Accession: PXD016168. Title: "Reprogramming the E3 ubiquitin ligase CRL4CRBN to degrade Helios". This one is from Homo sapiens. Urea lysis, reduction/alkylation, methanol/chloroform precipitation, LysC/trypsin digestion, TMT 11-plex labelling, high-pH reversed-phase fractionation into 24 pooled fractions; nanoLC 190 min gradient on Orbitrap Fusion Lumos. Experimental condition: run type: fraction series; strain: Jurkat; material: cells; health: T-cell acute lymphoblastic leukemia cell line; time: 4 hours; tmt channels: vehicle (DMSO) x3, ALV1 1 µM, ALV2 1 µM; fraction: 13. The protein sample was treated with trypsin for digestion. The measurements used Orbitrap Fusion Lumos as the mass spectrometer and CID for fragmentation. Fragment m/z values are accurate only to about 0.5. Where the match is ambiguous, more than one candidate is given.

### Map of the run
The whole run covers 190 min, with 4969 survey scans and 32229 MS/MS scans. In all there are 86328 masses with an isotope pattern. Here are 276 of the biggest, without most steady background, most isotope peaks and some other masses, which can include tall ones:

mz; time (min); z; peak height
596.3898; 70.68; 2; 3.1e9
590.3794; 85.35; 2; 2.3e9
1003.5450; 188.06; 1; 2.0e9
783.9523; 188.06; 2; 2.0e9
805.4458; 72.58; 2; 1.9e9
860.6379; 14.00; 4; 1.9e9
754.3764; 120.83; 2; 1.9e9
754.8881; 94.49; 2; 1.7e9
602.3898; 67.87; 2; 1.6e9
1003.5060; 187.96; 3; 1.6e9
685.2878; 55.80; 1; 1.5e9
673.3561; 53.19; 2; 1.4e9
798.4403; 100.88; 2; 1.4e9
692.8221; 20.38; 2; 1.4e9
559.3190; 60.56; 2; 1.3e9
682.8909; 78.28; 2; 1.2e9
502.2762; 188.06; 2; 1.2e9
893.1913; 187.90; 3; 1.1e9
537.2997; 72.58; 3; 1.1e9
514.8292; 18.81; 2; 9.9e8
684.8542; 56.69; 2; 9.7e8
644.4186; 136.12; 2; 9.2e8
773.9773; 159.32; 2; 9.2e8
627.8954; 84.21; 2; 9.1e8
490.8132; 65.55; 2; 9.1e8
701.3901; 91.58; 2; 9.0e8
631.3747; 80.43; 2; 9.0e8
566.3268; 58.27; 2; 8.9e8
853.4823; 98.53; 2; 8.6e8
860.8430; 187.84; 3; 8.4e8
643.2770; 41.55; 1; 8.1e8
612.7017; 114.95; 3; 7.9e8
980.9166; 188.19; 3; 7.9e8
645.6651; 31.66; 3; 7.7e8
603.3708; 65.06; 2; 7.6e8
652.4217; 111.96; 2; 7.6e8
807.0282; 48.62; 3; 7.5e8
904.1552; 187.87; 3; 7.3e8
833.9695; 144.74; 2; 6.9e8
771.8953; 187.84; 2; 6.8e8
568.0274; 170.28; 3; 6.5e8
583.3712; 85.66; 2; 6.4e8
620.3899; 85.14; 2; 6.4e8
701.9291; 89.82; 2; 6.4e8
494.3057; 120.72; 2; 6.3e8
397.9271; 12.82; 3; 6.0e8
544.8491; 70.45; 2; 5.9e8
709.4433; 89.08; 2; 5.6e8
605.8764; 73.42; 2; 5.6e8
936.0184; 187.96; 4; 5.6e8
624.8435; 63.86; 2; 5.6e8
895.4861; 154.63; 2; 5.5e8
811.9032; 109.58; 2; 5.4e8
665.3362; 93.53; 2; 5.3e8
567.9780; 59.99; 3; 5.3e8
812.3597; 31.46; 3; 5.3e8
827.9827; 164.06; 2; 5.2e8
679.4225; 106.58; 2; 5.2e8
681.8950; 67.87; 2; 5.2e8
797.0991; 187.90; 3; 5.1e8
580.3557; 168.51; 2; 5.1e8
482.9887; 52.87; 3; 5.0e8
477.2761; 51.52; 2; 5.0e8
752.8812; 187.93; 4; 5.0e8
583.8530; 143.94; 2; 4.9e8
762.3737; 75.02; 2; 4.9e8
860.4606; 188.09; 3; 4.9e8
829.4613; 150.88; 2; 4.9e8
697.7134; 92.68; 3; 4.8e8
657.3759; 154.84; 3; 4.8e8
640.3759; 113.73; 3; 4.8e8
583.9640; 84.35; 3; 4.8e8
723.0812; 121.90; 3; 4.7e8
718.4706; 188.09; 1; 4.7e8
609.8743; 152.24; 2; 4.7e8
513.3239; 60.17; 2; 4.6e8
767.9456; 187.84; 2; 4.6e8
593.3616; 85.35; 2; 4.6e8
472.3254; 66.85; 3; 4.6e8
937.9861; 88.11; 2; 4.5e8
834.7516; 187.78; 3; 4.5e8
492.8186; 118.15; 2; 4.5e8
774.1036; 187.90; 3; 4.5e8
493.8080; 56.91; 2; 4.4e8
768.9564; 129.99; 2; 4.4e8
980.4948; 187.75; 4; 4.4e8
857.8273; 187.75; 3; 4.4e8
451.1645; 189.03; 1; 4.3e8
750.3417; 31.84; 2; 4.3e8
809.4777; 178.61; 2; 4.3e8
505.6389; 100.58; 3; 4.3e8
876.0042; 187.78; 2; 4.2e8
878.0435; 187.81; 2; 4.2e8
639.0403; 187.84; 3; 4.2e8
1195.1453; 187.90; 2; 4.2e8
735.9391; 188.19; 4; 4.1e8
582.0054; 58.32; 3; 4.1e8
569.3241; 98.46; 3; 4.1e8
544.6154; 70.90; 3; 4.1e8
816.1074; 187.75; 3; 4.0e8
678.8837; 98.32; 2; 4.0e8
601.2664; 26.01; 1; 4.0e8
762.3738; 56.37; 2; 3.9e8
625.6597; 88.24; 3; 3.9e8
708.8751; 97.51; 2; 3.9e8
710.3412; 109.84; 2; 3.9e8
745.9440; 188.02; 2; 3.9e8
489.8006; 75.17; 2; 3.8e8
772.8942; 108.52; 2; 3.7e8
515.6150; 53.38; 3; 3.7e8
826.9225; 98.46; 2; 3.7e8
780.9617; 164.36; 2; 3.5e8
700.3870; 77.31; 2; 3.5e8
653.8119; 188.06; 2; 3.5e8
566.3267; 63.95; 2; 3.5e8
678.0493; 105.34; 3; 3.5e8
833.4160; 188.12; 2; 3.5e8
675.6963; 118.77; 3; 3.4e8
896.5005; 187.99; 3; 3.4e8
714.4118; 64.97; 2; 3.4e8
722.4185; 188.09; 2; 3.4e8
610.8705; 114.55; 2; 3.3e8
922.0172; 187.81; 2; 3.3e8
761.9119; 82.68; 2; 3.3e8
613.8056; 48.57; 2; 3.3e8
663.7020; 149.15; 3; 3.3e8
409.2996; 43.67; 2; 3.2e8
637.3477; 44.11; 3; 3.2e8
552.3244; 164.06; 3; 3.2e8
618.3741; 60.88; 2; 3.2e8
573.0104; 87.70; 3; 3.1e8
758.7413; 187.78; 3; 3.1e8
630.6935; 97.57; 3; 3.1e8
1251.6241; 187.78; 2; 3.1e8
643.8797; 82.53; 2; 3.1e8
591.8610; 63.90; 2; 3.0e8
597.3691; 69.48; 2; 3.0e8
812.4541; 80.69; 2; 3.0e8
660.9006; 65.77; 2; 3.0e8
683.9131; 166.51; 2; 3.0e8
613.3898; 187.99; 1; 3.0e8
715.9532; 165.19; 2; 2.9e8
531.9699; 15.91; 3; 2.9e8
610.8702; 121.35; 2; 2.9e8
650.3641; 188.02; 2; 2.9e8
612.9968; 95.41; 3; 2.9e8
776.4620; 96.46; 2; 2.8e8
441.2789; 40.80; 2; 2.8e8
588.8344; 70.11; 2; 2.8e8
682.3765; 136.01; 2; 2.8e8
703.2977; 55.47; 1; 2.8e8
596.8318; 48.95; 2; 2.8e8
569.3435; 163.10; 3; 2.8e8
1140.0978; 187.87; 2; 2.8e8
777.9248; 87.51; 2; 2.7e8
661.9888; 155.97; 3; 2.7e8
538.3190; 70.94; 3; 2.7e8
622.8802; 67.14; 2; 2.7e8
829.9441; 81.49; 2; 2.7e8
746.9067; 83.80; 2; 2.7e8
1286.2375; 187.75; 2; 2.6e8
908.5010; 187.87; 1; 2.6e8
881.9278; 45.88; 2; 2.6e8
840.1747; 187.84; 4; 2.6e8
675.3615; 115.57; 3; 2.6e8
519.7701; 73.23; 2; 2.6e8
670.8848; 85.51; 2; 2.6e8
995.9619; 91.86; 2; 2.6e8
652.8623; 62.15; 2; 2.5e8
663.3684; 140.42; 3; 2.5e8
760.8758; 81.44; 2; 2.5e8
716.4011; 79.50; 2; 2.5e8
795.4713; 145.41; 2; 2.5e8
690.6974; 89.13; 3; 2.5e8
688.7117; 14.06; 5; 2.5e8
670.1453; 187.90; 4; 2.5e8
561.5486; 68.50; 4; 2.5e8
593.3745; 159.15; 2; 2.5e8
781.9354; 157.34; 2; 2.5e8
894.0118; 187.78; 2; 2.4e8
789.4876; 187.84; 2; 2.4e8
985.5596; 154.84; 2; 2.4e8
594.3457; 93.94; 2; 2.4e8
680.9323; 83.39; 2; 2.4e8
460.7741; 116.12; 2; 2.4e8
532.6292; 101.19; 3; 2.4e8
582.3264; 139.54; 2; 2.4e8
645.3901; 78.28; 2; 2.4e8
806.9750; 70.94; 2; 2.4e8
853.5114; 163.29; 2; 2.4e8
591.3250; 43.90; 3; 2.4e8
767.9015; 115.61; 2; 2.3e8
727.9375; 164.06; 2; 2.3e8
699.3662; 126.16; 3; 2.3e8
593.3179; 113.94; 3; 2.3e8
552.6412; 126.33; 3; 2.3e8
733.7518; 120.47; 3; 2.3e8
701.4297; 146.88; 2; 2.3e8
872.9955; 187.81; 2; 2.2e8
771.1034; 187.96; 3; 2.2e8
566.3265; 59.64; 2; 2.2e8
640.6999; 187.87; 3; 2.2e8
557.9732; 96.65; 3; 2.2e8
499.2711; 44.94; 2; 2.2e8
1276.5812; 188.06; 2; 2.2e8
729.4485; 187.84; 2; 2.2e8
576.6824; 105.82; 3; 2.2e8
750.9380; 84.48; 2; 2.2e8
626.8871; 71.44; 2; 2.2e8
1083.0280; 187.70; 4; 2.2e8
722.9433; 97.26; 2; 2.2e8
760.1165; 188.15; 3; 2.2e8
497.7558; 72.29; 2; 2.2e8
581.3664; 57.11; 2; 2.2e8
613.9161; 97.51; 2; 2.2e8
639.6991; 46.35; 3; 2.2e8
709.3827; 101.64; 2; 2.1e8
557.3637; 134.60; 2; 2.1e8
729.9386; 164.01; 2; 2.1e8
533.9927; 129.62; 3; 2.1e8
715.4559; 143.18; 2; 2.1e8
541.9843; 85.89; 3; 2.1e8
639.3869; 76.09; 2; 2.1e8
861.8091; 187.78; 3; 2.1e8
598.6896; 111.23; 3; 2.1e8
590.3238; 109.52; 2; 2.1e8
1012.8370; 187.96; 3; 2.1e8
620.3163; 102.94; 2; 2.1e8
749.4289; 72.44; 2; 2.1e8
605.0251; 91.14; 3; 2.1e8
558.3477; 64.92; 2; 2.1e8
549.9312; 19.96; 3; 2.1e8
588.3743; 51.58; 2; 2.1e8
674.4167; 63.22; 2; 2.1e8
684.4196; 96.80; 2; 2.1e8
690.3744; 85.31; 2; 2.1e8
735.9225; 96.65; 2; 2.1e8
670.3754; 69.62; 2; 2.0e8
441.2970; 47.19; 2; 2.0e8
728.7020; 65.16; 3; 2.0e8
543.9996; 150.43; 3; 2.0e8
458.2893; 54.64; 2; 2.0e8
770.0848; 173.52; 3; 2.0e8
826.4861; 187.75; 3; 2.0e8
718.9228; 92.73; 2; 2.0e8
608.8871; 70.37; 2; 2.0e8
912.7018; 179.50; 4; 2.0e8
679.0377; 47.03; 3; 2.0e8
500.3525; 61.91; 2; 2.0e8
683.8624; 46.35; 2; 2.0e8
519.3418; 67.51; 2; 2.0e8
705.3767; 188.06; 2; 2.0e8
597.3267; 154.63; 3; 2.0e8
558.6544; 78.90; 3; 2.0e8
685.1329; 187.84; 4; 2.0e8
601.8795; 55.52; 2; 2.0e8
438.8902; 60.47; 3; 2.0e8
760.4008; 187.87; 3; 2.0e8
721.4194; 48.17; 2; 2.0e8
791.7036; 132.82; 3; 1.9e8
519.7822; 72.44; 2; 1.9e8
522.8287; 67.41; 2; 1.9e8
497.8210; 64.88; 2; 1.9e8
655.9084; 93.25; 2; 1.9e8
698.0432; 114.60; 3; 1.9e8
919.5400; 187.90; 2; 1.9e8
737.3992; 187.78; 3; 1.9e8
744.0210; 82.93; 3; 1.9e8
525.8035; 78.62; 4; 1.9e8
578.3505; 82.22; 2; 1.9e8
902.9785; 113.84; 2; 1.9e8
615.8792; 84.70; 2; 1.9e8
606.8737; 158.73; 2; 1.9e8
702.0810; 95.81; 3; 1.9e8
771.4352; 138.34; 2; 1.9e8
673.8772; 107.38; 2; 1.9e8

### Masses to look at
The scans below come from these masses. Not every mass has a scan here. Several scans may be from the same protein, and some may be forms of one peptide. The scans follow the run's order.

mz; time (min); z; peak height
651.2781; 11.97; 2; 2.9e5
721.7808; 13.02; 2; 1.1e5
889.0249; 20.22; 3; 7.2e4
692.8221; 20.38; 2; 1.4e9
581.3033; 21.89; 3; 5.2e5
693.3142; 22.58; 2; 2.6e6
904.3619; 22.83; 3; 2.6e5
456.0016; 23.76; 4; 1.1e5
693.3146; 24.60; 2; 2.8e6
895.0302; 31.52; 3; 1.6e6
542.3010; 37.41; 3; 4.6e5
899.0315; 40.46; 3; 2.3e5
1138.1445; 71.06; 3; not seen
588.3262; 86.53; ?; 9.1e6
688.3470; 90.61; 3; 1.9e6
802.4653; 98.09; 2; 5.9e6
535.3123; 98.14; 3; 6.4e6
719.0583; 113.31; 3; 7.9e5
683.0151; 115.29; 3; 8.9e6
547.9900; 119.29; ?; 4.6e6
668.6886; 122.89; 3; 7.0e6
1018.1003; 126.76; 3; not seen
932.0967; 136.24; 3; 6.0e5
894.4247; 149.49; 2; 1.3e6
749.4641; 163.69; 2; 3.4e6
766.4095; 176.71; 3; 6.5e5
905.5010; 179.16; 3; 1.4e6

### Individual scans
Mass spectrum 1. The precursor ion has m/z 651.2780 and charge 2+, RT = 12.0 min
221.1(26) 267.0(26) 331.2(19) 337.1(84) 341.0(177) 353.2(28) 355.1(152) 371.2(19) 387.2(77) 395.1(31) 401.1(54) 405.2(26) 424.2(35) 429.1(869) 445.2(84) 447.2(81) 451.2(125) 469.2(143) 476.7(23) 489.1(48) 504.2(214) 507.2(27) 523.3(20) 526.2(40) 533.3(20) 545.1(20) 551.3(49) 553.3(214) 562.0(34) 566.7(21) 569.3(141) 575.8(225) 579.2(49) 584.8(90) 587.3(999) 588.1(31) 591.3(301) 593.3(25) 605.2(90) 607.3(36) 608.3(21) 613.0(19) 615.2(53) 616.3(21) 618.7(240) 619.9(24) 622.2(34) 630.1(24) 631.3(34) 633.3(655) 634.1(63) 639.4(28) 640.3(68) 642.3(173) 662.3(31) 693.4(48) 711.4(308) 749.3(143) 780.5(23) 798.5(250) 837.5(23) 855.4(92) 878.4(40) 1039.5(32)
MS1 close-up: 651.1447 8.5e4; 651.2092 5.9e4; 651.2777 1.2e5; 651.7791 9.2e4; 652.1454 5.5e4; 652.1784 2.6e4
Best hit: no confident match

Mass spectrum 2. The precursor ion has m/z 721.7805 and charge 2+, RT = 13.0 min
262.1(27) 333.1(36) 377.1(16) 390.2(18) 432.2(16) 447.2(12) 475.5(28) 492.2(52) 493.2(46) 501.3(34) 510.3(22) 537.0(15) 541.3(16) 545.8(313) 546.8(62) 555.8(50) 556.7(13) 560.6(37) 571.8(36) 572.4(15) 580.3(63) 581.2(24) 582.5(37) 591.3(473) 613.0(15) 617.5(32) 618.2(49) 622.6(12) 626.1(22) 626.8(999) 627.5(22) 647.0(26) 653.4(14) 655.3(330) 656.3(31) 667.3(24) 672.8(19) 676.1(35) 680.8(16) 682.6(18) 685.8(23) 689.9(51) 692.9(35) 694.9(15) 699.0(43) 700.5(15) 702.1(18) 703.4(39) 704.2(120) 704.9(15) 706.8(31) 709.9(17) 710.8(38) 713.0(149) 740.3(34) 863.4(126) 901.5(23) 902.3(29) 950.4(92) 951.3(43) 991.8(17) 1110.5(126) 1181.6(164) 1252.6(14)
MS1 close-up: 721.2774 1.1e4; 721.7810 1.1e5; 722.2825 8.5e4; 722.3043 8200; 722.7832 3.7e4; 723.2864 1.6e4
Best hit: [TMT6plex]-M[Oxidation]DPNC[Carbamidomethyl]SC[Carbamidomethyl]AAGD (0.99)
Peak identities:
y3	262.1
y4	333.1
y6	580.3
y7	740.3
b2	492.2
b4	703.4
b5	863.4
b6	950.4
b7	1110.5
b8	1181.6
p-H2O²⁺	713.0
y6 M+1	581.2

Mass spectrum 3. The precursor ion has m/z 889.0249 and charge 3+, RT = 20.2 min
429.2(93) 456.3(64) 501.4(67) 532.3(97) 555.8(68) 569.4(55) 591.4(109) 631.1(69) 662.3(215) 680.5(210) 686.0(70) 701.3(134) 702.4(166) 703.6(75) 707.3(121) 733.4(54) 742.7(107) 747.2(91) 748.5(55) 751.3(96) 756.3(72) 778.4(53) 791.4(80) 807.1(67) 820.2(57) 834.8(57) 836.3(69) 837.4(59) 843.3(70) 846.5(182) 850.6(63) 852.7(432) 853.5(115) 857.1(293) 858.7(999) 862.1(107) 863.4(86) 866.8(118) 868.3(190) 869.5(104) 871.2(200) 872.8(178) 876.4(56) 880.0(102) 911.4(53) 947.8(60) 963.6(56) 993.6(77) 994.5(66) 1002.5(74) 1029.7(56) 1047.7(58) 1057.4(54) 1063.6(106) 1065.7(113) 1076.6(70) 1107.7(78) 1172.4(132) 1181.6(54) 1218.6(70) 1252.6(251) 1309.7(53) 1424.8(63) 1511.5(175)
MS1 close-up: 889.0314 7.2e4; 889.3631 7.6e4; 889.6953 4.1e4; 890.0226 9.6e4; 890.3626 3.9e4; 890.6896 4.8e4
Best hit: [TMT6plex]-M[Oxidation]DPNC[Carbamidomethyl]SC[Carbamidomethyl]AAGDSC[Carbamidomethyl]T[Dehydrated]C[Carbamidomethyl]AGSC[Carbamidomethyl]K[TMT6plex] (0.65) or [TMT6plex]-M[Oxidation]DPNC[Carbamidomethyl]SC[Carbamidomethyl]AAGDSC[Carbamidomethyl]TC[Carbamidomethyl]AGS[Dehydrated]C[Carbamidomethyl]K[TMT6plex] (0.10) or [TMT6plex]-M[Oxidation]DPNC[Carbamidomethyl]SC[Carbamidomethyl]AAGDS[Dehydrated]C[Carbamidomethyl]TC[Carbamidomethyl]AGSC[Carbamidomethyl]K[TMT6plex] (0.05) or [TMT6plex]-M[Oxidation]DPNC[Carbamidomethyl]SC[Carbamidomethyl]AAGD[Dehydrated]SC[Carbamidomethyl]TC[Carbamidomethyl]AGSC[Carbamidomethyl]K[TMT6plex] (0.05)
Peak identities (top candidate):
y4	680.5
y5	751.3
y6	911.4
y6²⁺	456.3
y11²⁺	707.3
y12²⁺	742.7
y13²⁺	778.4
y14²⁺	858.7
b5	863.4
b8	1181.6
b8²⁺	591.4
b9	1252.6
b10	1309.7
b11	1424.8
b12	1511.5
b13²⁺	836.3
b16²⁺	993.6
b18²⁺	1065.7
y4-H2O	662.3
b5-NH3	846.5

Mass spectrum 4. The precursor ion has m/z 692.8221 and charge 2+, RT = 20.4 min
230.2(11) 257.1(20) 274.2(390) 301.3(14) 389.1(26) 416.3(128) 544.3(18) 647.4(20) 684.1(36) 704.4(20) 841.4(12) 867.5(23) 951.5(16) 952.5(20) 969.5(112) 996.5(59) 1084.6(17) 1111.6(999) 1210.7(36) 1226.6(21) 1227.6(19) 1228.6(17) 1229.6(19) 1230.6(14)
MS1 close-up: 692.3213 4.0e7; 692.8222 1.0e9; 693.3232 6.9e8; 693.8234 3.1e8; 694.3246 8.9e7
Best hit: [TMT6plex]-ADQC[Carbamidomethyl]YEDVR (0.99)
Peak identities:
y2	274.2
y3	389.1
y7	969.5
b1	301.3
b2	416.3
b3	544.3
b4	704.4
b5	867.5
b6	996.5
b7	1111.6
b8	1210.7
y2-NH3	257.1
y7-H2O	951.5
p-H2O²⁺	684.1

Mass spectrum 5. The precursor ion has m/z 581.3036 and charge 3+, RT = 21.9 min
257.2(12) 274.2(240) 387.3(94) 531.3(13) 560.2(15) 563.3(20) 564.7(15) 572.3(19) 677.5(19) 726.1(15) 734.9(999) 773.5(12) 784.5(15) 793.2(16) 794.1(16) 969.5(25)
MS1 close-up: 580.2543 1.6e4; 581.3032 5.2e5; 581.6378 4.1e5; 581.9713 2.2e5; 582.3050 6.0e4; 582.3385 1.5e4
Best hit: [TMT6plex]-K[TMT6plex]ADQC[Carbamidomethyl]YEDVR (0.99)
Peak identities:
y2	274.2
y7	969.5
b3²⁺	387.3
b8²⁺	734.9

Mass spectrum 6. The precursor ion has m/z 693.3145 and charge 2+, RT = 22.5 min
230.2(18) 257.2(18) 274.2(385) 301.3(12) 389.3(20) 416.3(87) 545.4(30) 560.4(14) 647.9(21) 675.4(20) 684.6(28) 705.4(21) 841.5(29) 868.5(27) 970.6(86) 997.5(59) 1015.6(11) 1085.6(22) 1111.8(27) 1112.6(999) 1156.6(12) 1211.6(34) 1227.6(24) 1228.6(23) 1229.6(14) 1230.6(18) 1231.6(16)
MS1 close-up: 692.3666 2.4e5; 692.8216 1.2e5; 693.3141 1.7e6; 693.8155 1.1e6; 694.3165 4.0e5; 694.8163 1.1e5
Compared with scan 4, the neutral mass is about 0.98 Da heavier. The peaks in common include scan 4's b2, y2 and y3.
Best hit: [TMT6plex]-ADQ[Deamidated]C[Carbamidomethyl]YEDVR (0.99)
Peak identities:
y2	274.2
y3	389.3
y6	841.5
y7	970.6
y8	1085.6
b2	416.3
b3	545.4
b4	705.4
b5	868.5
b6	997.5
b7	1112.6
b8	1211.6
p-H2O²⁺	684.6

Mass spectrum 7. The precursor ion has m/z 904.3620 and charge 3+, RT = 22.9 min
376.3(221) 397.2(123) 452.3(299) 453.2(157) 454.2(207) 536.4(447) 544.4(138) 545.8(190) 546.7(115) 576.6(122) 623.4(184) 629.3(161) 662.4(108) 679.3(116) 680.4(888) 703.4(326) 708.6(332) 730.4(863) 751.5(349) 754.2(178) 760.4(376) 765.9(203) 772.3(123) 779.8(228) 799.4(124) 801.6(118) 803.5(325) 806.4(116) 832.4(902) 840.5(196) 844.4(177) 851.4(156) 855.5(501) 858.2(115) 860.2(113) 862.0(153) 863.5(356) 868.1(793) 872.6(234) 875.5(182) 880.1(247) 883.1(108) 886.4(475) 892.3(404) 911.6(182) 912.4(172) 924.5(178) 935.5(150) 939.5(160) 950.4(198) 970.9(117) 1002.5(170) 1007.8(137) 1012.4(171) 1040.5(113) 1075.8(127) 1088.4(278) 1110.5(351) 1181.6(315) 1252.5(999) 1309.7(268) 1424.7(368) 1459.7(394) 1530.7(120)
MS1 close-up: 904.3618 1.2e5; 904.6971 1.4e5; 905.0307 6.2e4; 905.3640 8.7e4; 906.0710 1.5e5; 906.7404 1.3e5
Relative to scan 2, this peptide measures about 1268.52 Da heavier. The peaks in common include scan 2's b4, b5, b6 and b8. Moved by the same mass: scan 2's y3 to 1530.7 (y12 here).
Best hit: [TMT6plex]-M[Oxidation]DPNC[Carbamidomethyl]SC[Carbamidomethyl]AAGDS[Formyl]C[Carbamidomethyl]TC[Carbamidomethyl]AGSC[Carbamidomethyl]K[TMT6plex] (0.60) or [TMT6plex]-M[Oxidation]DPNC[Carbamidomethyl]SC[Carbamidomethyl]AAGDSC[Carbamidomethyl]T[Formyl]C[Carbamidomethyl]AGSC[Carbamidomethyl]K[TMT6plex] (0.25)
Peak identities (top candidate):
y1	376.3
y2	536.4
y3	623.4
y4	680.4
y5	751.5
y6	911.6
y7	1012.4
y11	1459.7
y11²⁺	730.4
y12	1530.7
y12²⁺	765.9
y13²⁺	801.6
b4	703.4
b5	863.5
b6	950.4
b8	1181.6
b9	1252.5
b10	1309.7
b11	1424.7
b18²⁺	1088.4
y4-H2O	662.4
y14-H2O²⁺	872.6
b7 or y18²⁺	1110.5

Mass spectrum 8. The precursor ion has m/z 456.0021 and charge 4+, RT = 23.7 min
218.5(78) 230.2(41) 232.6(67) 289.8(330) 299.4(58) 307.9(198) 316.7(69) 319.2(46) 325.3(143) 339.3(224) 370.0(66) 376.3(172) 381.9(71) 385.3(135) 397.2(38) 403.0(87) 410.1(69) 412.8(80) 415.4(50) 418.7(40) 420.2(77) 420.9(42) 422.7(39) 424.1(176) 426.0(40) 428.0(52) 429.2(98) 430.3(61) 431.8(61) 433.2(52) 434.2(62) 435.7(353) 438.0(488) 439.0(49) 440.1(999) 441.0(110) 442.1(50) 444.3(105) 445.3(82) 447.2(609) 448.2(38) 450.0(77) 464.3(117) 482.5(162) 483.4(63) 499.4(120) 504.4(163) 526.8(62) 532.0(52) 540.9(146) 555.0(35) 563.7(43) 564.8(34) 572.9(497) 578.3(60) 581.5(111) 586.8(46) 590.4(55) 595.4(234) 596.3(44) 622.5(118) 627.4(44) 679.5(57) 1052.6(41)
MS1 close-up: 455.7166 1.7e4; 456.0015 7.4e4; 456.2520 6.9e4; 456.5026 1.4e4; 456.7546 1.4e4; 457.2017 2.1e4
Best hit: [TMT6plex]-PHNVM[Oxidation]IDHQQK[TMT6plex] (0.99)
Peak identities:
y1	376.3
y2	504.4
y4²⁺	385.3
y6²⁺	499.4
y7²⁺	572.9
y8²⁺	622.5
y9²⁺	679.5
b2	464.3
b3	578.3
b3²⁺	289.8
b4²⁺	339.3
b5²⁺	412.8
b7	1052.6
b7²⁺	526.8
b8²⁺	595.4
b9³⁺	440.1

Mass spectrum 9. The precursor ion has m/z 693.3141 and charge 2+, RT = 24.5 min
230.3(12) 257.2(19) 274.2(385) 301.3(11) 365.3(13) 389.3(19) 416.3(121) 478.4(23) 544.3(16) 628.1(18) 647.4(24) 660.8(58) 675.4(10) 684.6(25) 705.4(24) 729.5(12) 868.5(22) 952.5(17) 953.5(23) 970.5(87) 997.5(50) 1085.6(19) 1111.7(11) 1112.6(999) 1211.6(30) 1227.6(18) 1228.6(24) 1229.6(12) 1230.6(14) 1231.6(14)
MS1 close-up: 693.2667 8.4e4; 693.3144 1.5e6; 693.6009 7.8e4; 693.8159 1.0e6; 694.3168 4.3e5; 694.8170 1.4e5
Same precursor as scan 6, but 2 min later. Shared peaks include scan 6's b4, b5, b6, b7, b8, y2, y3 and y7.
Best hit: [TMT6plex]-ADQ[Deamidated]C[Carbamidomethyl]YEDVR (0.95)
Peak identities:
y2	274.2
y3	389.3
y7	970.5
b1	301.3
b2	416.3
b4	705.4
b5	868.5
b6	997.5
b7	1112.6
b8	1211.6
y7-H2O	952.5
y7-NH3	953.5
p-H2O²⁺	684.6

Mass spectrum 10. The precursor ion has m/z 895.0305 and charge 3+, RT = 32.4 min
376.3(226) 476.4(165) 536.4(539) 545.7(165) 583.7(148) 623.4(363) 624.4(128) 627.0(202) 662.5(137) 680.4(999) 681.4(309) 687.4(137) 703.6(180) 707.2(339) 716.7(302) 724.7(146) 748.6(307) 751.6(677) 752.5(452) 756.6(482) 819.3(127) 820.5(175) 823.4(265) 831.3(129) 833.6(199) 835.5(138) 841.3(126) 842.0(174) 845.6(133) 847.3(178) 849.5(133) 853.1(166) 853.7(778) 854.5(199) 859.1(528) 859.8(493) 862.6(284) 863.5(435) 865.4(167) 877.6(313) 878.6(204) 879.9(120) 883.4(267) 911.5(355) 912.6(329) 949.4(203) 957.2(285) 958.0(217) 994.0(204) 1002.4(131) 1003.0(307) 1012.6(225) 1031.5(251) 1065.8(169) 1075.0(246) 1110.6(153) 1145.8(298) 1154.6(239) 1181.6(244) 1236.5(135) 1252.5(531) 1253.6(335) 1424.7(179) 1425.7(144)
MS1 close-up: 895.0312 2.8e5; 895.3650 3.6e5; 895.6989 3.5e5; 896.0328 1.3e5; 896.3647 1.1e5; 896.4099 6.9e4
Compared with scan 2, this peptide measures about 1240.52 Da heavier. Shared peaks include that scan's b5, b7 and b8.
Best hit: [TMT6plex]-M[Oxidation]DPNC[Carbamidomethyl]SC[Carbamidomethyl]AAGDSC[Carbamidomethyl]TC[Carbamidomethyl]AGSC[Carbamidomethyl]K[TMT6plex] (0.99)
Peak identities:
y2	536.4
y3	623.4
y4	680.4
y5	751.6
y6	911.5
y7	1012.6
y11²⁺	716.7
b5	863.5
b7	1110.6
b8	1181.6
b9	1252.5
b11	1424.7
b12²⁺	756.6
b16²⁺	1002.4
y4-H2O	662.5
a5	835.5
y1 or y5²⁺	376.3
y3 M+1	624.4
y4 M+1	681.4
b9 M+1	1253.6
b11 M+1	1425.7

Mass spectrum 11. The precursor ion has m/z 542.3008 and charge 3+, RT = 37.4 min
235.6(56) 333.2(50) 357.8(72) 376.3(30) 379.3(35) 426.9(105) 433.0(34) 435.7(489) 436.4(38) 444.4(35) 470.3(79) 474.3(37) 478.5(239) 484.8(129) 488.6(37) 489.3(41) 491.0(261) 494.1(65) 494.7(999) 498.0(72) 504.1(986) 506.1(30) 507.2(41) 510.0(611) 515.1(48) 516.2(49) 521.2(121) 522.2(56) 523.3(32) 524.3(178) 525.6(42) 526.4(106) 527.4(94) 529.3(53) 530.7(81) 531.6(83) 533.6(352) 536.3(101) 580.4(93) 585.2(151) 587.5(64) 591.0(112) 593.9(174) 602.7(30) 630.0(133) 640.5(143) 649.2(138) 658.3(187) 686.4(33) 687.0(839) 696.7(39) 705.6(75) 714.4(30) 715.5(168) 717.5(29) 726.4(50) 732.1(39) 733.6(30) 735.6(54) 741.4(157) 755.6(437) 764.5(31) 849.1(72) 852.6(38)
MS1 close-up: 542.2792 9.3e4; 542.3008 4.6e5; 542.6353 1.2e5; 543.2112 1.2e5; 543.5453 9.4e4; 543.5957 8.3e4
Best hit: [TMT6plex]-AK[TMT6plex]PDASMVGGHP (0.85)
Peak identities:
y9²⁺	435.7
b7²⁺	580.4
b8²⁺	630.0
b10²⁺	687.0
b11³⁺	504.1
b2-H2O	640.5
y9-H2O²⁺ or b4-H2O²⁺	426.9
b9²⁺ or b2	658.3
b3 or b11²⁺	755.6
p-H2O³⁺	536.3

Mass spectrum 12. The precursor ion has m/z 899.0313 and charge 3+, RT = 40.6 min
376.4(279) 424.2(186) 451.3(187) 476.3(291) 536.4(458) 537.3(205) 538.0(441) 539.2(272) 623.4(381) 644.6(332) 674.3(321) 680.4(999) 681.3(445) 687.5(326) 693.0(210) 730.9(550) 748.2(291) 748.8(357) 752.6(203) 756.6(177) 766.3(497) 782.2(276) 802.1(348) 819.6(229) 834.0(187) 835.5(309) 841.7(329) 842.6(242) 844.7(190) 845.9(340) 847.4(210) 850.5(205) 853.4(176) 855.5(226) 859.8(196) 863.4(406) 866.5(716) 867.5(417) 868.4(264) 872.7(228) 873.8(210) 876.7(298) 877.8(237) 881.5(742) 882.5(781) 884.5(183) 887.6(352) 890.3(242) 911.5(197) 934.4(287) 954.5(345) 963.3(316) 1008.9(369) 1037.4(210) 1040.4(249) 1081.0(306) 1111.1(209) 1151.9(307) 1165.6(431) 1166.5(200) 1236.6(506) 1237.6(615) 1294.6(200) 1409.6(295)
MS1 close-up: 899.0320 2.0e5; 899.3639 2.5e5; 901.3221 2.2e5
Compared with scan 10, the neutral mass is about 12.00 Da heavier. The peaks in common include scan 10's y2, y3, y4 and y6.
Best hit: [TMT6plex]-MDPNC[Carbamidomethyl]SC[Carbamidomethyl]AAGDSC[Carbamidomethyl]T[Formyl]C[Carbamidomethyl]AGSC[Carbamidomethyl]K[TMT6plex] (0.85) or [TMT6plex]-MDPNC[Carbamidomethyl]SC[Carbamidomethyl]AAGDS[Formyl]C[Carbamidomethyl]TC[Carbamidomethyl]AGSC[Carbamidomethyl]K[TMT6plex] (0.05)
Peak identities (top candidate):
y1	376.4
y2	536.4
y3	623.4
y4	680.4
y6	911.5
y7	1040.4
y9²⁺	644.6
y12²⁺	766.3
y14²⁺	881.5
b2	476.3
b4	687.5
b5	847.4
b6	934.4
b8	1165.6
b9	1236.6
y10-H2O²⁺	693.0
b13-H2O²⁺	819.6
y2 M+1	537.3
y4 M+1	681.3
b8 M+1	1166.5

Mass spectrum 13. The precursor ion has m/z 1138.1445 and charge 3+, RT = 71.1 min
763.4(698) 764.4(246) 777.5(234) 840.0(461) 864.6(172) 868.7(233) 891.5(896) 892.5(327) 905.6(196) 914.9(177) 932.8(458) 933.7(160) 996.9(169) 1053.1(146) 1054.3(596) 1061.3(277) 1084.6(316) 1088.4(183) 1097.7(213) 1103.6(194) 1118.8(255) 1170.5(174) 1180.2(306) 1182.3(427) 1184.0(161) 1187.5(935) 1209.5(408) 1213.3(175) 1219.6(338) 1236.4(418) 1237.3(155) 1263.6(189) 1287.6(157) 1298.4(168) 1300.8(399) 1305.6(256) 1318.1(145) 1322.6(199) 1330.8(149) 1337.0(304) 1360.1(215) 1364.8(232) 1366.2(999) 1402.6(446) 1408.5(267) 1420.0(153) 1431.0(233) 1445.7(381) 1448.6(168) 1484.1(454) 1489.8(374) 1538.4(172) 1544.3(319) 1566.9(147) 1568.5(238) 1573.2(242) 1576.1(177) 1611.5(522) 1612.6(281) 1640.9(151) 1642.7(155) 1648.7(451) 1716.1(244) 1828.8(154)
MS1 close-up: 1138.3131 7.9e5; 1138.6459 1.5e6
Best hit: no reliable match

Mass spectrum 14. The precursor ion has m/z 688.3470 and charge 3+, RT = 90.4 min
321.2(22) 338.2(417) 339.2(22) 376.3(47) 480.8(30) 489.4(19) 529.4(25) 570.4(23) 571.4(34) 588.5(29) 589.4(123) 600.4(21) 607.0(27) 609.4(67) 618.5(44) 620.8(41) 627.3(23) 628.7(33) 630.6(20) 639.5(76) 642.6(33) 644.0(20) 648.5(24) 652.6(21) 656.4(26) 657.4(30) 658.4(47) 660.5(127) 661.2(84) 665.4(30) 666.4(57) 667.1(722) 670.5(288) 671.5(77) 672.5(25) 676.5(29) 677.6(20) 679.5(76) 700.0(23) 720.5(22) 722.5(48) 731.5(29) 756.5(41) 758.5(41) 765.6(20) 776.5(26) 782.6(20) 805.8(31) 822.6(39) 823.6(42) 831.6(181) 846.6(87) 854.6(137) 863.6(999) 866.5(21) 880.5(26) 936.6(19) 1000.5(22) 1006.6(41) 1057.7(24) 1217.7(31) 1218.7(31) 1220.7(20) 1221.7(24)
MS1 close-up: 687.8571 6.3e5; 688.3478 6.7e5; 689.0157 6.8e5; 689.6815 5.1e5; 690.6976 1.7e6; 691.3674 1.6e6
Best hit: [TMT6plex]-GLM[Oxidation]AIDC[Carbamidomethyl]PHTGIVDYR (0.99)
Peak identities:
y2	338.2
y5	665.4
y6	722.5
y7	823.6
y8²⁺	480.8
y9	1057.7
y10	1217.7
y10²⁺	609.4
y11²⁺	667.1
b4	618.5
b5	731.5
b6	846.6
b7	1006.6
b11²⁺	700.0
b12²⁺	756.5
b14²⁺	863.6
b14-H2O²⁺	854.6

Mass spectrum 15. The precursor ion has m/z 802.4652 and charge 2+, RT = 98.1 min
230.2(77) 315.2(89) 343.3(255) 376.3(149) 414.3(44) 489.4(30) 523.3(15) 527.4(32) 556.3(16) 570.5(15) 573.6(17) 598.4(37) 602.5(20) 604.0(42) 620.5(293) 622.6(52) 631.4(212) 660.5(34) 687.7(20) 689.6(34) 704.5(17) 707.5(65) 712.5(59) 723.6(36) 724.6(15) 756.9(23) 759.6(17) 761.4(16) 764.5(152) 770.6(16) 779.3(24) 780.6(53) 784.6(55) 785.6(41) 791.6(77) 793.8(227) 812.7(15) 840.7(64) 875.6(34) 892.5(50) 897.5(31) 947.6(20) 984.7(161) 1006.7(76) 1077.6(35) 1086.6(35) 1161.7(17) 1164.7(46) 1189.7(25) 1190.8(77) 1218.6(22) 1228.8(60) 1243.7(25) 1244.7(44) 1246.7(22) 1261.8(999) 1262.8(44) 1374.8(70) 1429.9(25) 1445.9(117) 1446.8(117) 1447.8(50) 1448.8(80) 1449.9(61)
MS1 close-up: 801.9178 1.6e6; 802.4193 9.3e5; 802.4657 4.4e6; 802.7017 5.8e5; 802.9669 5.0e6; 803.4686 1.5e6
Best hit: [TMT6plex]-LPSANQGSPFK[TMT6plex] (0.99)
Peak identities:
y1	376.3
y2	523.3
y3	620.5
y4	707.5
y5	764.5
y6	892.5
y7	1006.7
y8	1077.6
y9	1164.7
y10	1261.8
y10²⁺	631.4
b1	343.3
b3	527.4
b4	598.4
b5	712.5
b6	840.7
b7	897.5
b8	984.7
b10	1228.8
y3-H2O	602.5
y4-H2O	689.6
y6-NH3	875.6
y10-H2O	1243.7
y10-NH3	1244.7
a1	315.2
p-H2O²⁺	793.8
y10 M+1	1262.8

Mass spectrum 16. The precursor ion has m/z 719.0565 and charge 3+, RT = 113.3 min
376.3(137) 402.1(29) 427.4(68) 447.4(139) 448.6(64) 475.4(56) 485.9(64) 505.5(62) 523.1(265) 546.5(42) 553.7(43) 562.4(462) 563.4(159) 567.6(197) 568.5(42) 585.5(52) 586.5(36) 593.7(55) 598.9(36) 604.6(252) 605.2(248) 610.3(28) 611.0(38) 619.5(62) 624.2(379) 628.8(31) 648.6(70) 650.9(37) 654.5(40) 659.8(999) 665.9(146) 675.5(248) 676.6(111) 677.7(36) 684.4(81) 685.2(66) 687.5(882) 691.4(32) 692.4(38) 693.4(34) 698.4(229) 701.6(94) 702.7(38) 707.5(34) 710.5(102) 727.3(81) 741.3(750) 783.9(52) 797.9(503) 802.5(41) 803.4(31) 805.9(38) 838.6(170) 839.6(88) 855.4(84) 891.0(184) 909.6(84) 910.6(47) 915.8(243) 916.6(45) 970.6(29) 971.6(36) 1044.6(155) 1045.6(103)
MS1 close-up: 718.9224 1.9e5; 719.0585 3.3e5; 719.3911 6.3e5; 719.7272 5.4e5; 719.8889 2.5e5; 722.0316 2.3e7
Best hit: [TMT6plex]-AYHNSPAYLAYIN[Deamidated]AK[TMT6plex] (0.98)
Peak identities:
y1	376.3
y2	447.4
y3	562.4
y4	675.5
y5	838.6
y6	909.6
b5	802.5
b7	970.6
b7²⁺	485.9
b8²⁺	567.6
b9²⁺	624.2
b10²⁺	659.8
b11²⁺	741.3
b13²⁺	855.4
b4-NH3	698.4
y3 M+1	563.4
y4 M+1	676.6
y5 M+1	839.6
y6 M+1	910.6

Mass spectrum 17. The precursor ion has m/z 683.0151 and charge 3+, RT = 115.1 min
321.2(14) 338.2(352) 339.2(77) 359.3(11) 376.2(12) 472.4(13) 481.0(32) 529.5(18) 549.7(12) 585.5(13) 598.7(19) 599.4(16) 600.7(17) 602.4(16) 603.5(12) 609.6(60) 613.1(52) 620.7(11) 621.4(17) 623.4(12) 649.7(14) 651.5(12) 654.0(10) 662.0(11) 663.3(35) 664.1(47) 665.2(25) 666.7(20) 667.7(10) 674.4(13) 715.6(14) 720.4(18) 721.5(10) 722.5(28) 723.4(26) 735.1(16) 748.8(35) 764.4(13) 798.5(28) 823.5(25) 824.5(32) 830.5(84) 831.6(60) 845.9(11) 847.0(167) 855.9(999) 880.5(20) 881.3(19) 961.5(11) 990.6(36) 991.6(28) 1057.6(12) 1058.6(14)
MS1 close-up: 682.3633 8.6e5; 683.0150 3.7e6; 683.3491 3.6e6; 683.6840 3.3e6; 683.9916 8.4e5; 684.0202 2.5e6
Relative to scan 14, the neutral mass is about 16.00 Da lighter. Shared peaks include scan 14's y2, y6, y7, y8²⁺ and y10²⁺. Shifted by that mass, divided by the ion's charge: that scan's b6 to 830.5, b7 to 990.6, b14²⁺ to 855.9.
Best hit: [TMT6plex]-GLMAIDC[Carbamidomethyl]PHTGIVDYR (0.99)
Peak identities:
y2	338.2
y6	722.5
y7	823.5
y8²⁺	481.0
y10²⁺	609.6
y14²⁺	824.5
b6	830.5
b7	990.6
b9²⁺	613.1
b10²⁺	663.3
b14²⁺	855.9
b7 M+1	991.6

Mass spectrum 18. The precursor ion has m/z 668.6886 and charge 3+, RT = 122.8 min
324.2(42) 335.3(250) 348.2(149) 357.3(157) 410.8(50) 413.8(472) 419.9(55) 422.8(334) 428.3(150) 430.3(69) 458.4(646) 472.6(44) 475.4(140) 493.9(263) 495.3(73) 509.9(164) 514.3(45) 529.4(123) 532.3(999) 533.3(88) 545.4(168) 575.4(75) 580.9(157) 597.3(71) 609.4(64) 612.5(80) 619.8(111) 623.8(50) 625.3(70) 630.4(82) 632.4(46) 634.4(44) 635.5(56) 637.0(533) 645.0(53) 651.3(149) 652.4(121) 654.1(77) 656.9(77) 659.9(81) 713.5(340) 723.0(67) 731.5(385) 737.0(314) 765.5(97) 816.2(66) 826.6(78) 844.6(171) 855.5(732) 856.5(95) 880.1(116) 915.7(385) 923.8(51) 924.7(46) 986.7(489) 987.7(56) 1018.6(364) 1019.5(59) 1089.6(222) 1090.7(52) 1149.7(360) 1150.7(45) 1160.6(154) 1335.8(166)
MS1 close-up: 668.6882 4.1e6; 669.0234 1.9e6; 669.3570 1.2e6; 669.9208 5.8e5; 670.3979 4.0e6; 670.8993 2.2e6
Best hit: [TMT6plex]-EAVTTIAAYWHGTQAR (0.99)
Peak identities:
y4	475.4
y5	532.3
y6²⁺	335.3
y7	855.5
y7²⁺	428.3
y8	1018.6
y8²⁺	509.9
y9	1089.6
y9²⁺	545.4
y10	1160.6
y10²⁺	580.9
b2	430.3
b3	529.4
b4	630.4
b5	731.5
b6	844.6
b6²⁺	422.8
b8	986.7
b8²⁺	493.9
b9	1149.7
b9²⁺	575.4
b10	1335.8
b11²⁺	737.0
b12²⁺	765.5
b13²⁺	816.2
b14²⁺	880.1
y3-NH3	357.3
y5-H2O	514.3
b4-H2O	612.5
b5-H2O	713.5
b6-H2O	826.6
b7 or b15²⁺	915.7
y5 M+1	533.3
y7 M+1	856.5
b8 M+1	987.7
y8 M+1	1019.5
y9 M+1	1090.7
b9 M+1	1150.7

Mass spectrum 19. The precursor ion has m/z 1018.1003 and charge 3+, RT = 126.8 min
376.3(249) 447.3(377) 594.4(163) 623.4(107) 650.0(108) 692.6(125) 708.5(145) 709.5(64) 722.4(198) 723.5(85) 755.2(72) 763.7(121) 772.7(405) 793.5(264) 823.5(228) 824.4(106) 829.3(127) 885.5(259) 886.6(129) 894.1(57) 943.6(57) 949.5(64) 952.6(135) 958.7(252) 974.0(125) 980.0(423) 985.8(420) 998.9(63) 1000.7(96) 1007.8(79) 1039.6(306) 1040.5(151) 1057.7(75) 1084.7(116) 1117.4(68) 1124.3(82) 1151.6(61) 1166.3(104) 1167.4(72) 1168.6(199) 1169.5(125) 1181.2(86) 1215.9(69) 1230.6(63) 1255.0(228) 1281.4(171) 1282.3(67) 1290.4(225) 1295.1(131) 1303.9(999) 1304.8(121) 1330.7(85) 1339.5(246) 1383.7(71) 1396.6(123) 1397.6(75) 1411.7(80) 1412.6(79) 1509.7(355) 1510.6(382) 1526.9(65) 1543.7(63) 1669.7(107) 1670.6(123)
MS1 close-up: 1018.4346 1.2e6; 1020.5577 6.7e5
Best hit: [TMT6plex]-DYDVYS[Phospho]DNDIC[Carbamidomethyl]SQESEDNFAK[TMT6plex] (0.95)
Peak identities:
y1	376.3
y2	447.3
y3	594.4
y4	708.5
y5	823.5
y6	952.6
y7	1039.6
y8	1168.6
y10	1383.7
y10²⁺	692.6
y11	1543.7
y11²⁺	772.7
y12²⁺	829.3
y14²⁺	943.6
y16²⁺	1084.7
y17²⁺	1166.3
y18²⁺	1215.9
b3	623.4
b4	722.4
b5	885.5
b8	1281.4
b9	1396.6
b10	1509.7
b11	1669.7
b14²⁺	1007.8
b19²⁺	1303.9
b20²⁺	1339.5
y8-NH3	1151.6
b9-H3PO4²⁺	650.0
b10-H3PO4	1411.7
b13-H3PO4²⁺	894.1
b14-H3PO4²⁺	958.7
b17-H3PO4²⁺	1124.3
b18-H3PO4²⁺	1181.2
b20-H3PO4²⁺	1290.4
p-H3PO4³⁺	985.8
y4 M+1	709.5
b4 M+1	723.5
y5 M+1	824.4
y7 M+1	1040.5
y8 M+1	1169.5
b8 M+1	1282.3
b9 M+1	1397.6
b10-H3PO4 M+1	1412.6
b10 M+1	1510.6
b11 M+1	1670.6

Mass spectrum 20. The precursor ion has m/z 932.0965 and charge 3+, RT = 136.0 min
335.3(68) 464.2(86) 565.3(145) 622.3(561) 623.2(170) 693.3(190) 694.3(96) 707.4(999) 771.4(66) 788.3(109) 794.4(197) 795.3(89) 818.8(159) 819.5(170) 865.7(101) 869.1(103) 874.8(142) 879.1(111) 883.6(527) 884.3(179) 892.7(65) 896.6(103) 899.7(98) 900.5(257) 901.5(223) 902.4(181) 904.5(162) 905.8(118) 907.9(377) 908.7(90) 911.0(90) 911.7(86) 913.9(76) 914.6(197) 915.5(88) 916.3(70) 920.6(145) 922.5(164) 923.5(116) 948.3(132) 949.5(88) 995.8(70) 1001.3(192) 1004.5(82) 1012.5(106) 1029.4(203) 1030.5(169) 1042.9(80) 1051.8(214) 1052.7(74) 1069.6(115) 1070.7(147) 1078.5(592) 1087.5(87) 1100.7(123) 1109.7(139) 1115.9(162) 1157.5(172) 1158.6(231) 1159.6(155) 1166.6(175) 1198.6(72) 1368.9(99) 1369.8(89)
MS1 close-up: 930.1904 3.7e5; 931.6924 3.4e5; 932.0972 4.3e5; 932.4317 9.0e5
Best hit: SSEC[Carbamidomethyl]NPLLQEPIASAQFGATAGTEC[Carbamidomethyl]R (0.99)
Peak identities:
y2	335.3
y4	565.3
y5	622.3
y6	693.3
y7	794.4
y9	922.5
y10	1069.6
y16²⁺	818.8
y17²⁺	883.6
b7	788.3
b9	1029.4
b10	1158.6
b19²⁺	1001.3
b22²⁺	1115.9
y9-H2O	904.5
y19-NH3²⁺	995.8
b7-NH3	771.4
b9-NH3	1012.5
y3 or b4	464.2
b20²⁺ or y20-H2O²⁺	1051.8
y5 M+1	623.2
y6 M+1	694.3
y7 M+1	795.3
y9 M+1	923.5
b9 M+1	1030.5
b10 M+1	1159.6

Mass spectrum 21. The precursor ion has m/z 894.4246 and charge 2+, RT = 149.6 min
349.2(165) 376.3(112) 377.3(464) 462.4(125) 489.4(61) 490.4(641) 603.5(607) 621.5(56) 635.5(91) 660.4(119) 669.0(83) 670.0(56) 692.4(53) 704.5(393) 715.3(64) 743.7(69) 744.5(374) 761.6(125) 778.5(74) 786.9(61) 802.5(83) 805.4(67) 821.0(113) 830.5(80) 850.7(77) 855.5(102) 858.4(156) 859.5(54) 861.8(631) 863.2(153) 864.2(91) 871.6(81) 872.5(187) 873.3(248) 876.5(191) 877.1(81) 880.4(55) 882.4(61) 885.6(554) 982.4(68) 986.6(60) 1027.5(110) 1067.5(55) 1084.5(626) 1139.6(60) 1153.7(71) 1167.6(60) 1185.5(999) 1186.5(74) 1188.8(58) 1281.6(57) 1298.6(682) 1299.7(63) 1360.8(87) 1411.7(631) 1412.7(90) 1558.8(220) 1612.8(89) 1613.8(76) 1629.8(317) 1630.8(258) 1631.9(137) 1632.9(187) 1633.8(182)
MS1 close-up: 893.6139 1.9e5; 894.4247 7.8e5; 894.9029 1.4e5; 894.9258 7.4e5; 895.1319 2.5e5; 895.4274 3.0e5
Best hit: no peptide assigned

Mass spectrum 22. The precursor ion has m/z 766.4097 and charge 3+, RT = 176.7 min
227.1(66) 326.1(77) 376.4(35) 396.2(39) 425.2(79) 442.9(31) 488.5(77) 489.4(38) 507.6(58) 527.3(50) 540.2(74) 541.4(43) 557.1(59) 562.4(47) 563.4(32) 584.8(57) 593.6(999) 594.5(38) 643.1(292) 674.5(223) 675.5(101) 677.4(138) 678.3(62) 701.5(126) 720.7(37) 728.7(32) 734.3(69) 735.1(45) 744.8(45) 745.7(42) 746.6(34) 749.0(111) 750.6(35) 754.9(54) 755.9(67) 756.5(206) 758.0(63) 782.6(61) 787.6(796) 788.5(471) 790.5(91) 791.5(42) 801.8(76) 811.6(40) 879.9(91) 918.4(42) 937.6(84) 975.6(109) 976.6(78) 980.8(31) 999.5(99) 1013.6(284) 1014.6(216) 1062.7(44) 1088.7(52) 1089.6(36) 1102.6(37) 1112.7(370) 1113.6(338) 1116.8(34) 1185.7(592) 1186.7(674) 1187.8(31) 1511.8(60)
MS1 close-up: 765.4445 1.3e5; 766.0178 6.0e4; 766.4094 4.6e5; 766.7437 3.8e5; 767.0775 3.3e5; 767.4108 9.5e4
Best hit: [TMT6plex]-APEFLPEVPLGQLHDSYR (0.99)
Peak identities:
y3	425.2
y4	540.2
y5	677.4
y6	790.5
y7	918.4
y8	975.6
y8²⁺	488.5
y9	1088.7
y10	1185.7
y10²⁺	593.6
y11²⁺	643.1
y13²⁺	755.9
y17²⁺	999.5
b3	527.3
b4	674.5
b5	787.6
b7	1013.6
b8	1112.7
b14²⁺	879.9
b16²⁺	980.8
b4 M+1	675.5
y5 M+1	678.3
b5 M+1	788.5
y6 M+1	791.5
y8 M+1	976.6
b7 M+1	1014.6
y9 M+1	1089.6

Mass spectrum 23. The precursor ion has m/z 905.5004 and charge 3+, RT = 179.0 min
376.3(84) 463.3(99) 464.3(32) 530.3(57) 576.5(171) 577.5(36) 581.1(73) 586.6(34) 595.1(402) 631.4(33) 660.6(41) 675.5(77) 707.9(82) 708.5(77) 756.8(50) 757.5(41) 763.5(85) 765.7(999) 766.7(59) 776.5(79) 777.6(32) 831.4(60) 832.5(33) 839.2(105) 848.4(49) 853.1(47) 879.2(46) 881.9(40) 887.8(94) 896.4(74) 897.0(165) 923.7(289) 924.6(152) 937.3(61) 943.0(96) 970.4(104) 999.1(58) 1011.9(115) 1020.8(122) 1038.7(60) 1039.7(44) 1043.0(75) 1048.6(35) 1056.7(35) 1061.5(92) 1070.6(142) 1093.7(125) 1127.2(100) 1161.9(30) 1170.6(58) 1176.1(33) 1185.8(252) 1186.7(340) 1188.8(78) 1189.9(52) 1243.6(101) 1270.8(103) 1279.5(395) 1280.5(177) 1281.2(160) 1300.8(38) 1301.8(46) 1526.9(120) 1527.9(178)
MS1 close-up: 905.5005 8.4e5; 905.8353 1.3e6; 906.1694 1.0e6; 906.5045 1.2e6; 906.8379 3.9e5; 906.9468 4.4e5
Best hit: [TMT6plex]-NGETSLK[TMT6plex]PEDFDFTVLSK[TMT6plex] (0.99)
Peak identities:
y1	376.3
y2	463.3
y3	576.5
y4	675.5
y5	776.5
y6	923.7
y7	1038.7
y8	1185.8
y9	1300.8
y11	1526.9
y12²⁺	943.0
y13²⁺	999.1
b3	530.3
b4	631.4
b6	831.4
b7	1188.8
b7²⁺	595.1
b9²⁺	707.9
b10²⁺	765.7
b11²⁺	839.2
b13²⁺	970.4
b14²⁺	1020.8
b12-H2O²⁺	887.8
y2 M+1	464.3
y3 M+1	577.5
y5 M+1	777.6
b6 M+1	832.5
y6 M+1	924.6
y7 M+1	1039.7
b7 M+1	1189.9

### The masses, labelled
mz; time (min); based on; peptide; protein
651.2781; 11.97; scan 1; unlabelled; -
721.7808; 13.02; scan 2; [TMT6plex]-M[Oxidation]DPNC[Carbamidomethyl]SC[Carbamidomethyl]AAGD; MT2A
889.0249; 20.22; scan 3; [TMT6plex]-M[Oxidation]DPNC[Carbamidomethyl]SC[Carbamidomethyl]AAGDSC[Carbamidomethyl]T[Dehydrated]C[Carbamidomethyl]AGSC[Carbamidomethyl]K[TMT6plex] (site uncertain); MT2A
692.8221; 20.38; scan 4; [TMT6plex]-ADQC[Carbamidomethyl]YEDVR; CORO1A
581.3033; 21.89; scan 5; [TMT6plex]-K[TMT6plex]ADQC[Carbamidomethyl]YEDVR; CORO1A
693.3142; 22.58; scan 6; [TMT6plex]-ADQ[Deamidated]C[Carbamidomethyl]YEDVR; CORO1A
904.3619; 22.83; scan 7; [TMT6plex]-M[Oxidation]DPNC[Carbamidomethyl]SC[Carbamidomethyl]AAGDS[Formyl]C[Carbamidomethyl]TC[Carbamidomethyl]AGSC[Carbamidomethyl]K[TMT6plex] (site uncertain); MT2A
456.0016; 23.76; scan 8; [TMT6plex]-PHNVM[Oxidation]IDHQQK[TMT6plex]; CSNK2A2
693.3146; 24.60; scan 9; [TMT6plex]-ADQ[Deamidated]C[Carbamidomethyl]YEDVR; CORO1A
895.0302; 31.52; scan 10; [TMT6plex]-M[Oxidation]DPNC[Carbamidomethyl]SC[Carbamidomethyl]AAGDSC[Carbamidomethyl]TC[Carbamidomethyl]AGSC[Carbamidomethyl]K[TMT6plex]; MT2A
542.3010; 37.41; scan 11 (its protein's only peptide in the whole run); [TMT6plex]-AK[TMT6plex]PDASMVGGHP; ZDHHC18 (rests on one peptide)
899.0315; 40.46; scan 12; [TMT6plex]-MDPNC[Carbamidomethyl]SC[Carbamidomethyl]AAGDSC[Carbamidomethyl]T[Formyl]C[Carbamidomethyl]AGSC[Carbamidomethyl]K[TMT6plex] (site uncertain); MT2A
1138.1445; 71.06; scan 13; unlabelled; -
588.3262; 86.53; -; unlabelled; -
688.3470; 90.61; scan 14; [TMT6plex]-GLM[Oxidation]AIDC[Carbamidomethyl]PHTGIVDYR; L2HGDH
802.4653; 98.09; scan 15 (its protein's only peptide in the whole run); [TMT6plex]-LPSANQGSPFK[TMT6plex]; ESCO2 (rests on one peptide)
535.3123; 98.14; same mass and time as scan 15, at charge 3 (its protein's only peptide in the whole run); [TMT6plex]-LPSANQGSPFK[TMT6plex]; ESCO2 (rests on one peptide)
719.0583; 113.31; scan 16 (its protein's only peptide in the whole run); [TMT6plex]-AYHNSPAYLAYIN[Deamidated]AK[TMT6plex]; SMARCE1 (rests on one peptide)
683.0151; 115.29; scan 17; [TMT6plex]-GLMAIDC[Carbamidomethyl]PHTGIVDYR; L2HGDH
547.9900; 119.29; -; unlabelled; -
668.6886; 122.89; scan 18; [TMT6plex]-EAVTTIAAYWHGTQAR; MYO1B
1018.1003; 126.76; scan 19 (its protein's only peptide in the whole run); [TMT6plex]-DYDVYS[Phospho]DNDIC[Carbamidomethyl]SQESEDNFAK[TMT6plex]; ZC3H8 (rests on one peptide)
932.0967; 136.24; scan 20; SSEC[Carbamidomethyl]NPLLQEPIASAQFGATAGTEC[Carbamidomethyl]R; MBD4
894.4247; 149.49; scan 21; unlabelled; -
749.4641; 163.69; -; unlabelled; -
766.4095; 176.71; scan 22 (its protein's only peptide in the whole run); [TMT6plex]-APEFLPEVPLGQLHDSYR; BLTP2 (rests on one peptide)
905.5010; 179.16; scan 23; [TMT6plex]-NGETSLK[TMT6plex]PEDFDFTVLSK[TMT6plex]; MBD4

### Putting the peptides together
- Scans 2, 3, 7, 10 and 12: 2 peptides of Metallothionein-2 (MT2A, P02795). These scans cover residues 1-20 of its 61 residues.
- Scans 4, 5, 6 and 9: 2 peptides of Coronin-1A (CORO1A, P31146). These scans cover residues 20-29 of its 461 residues.
- Scans 20 and 23: 2 peptides of Methyl-CpG-binding domain protein 4 (MBD4, O95243). These scans cover residues 58-83 and 131-148 of its 580 residues.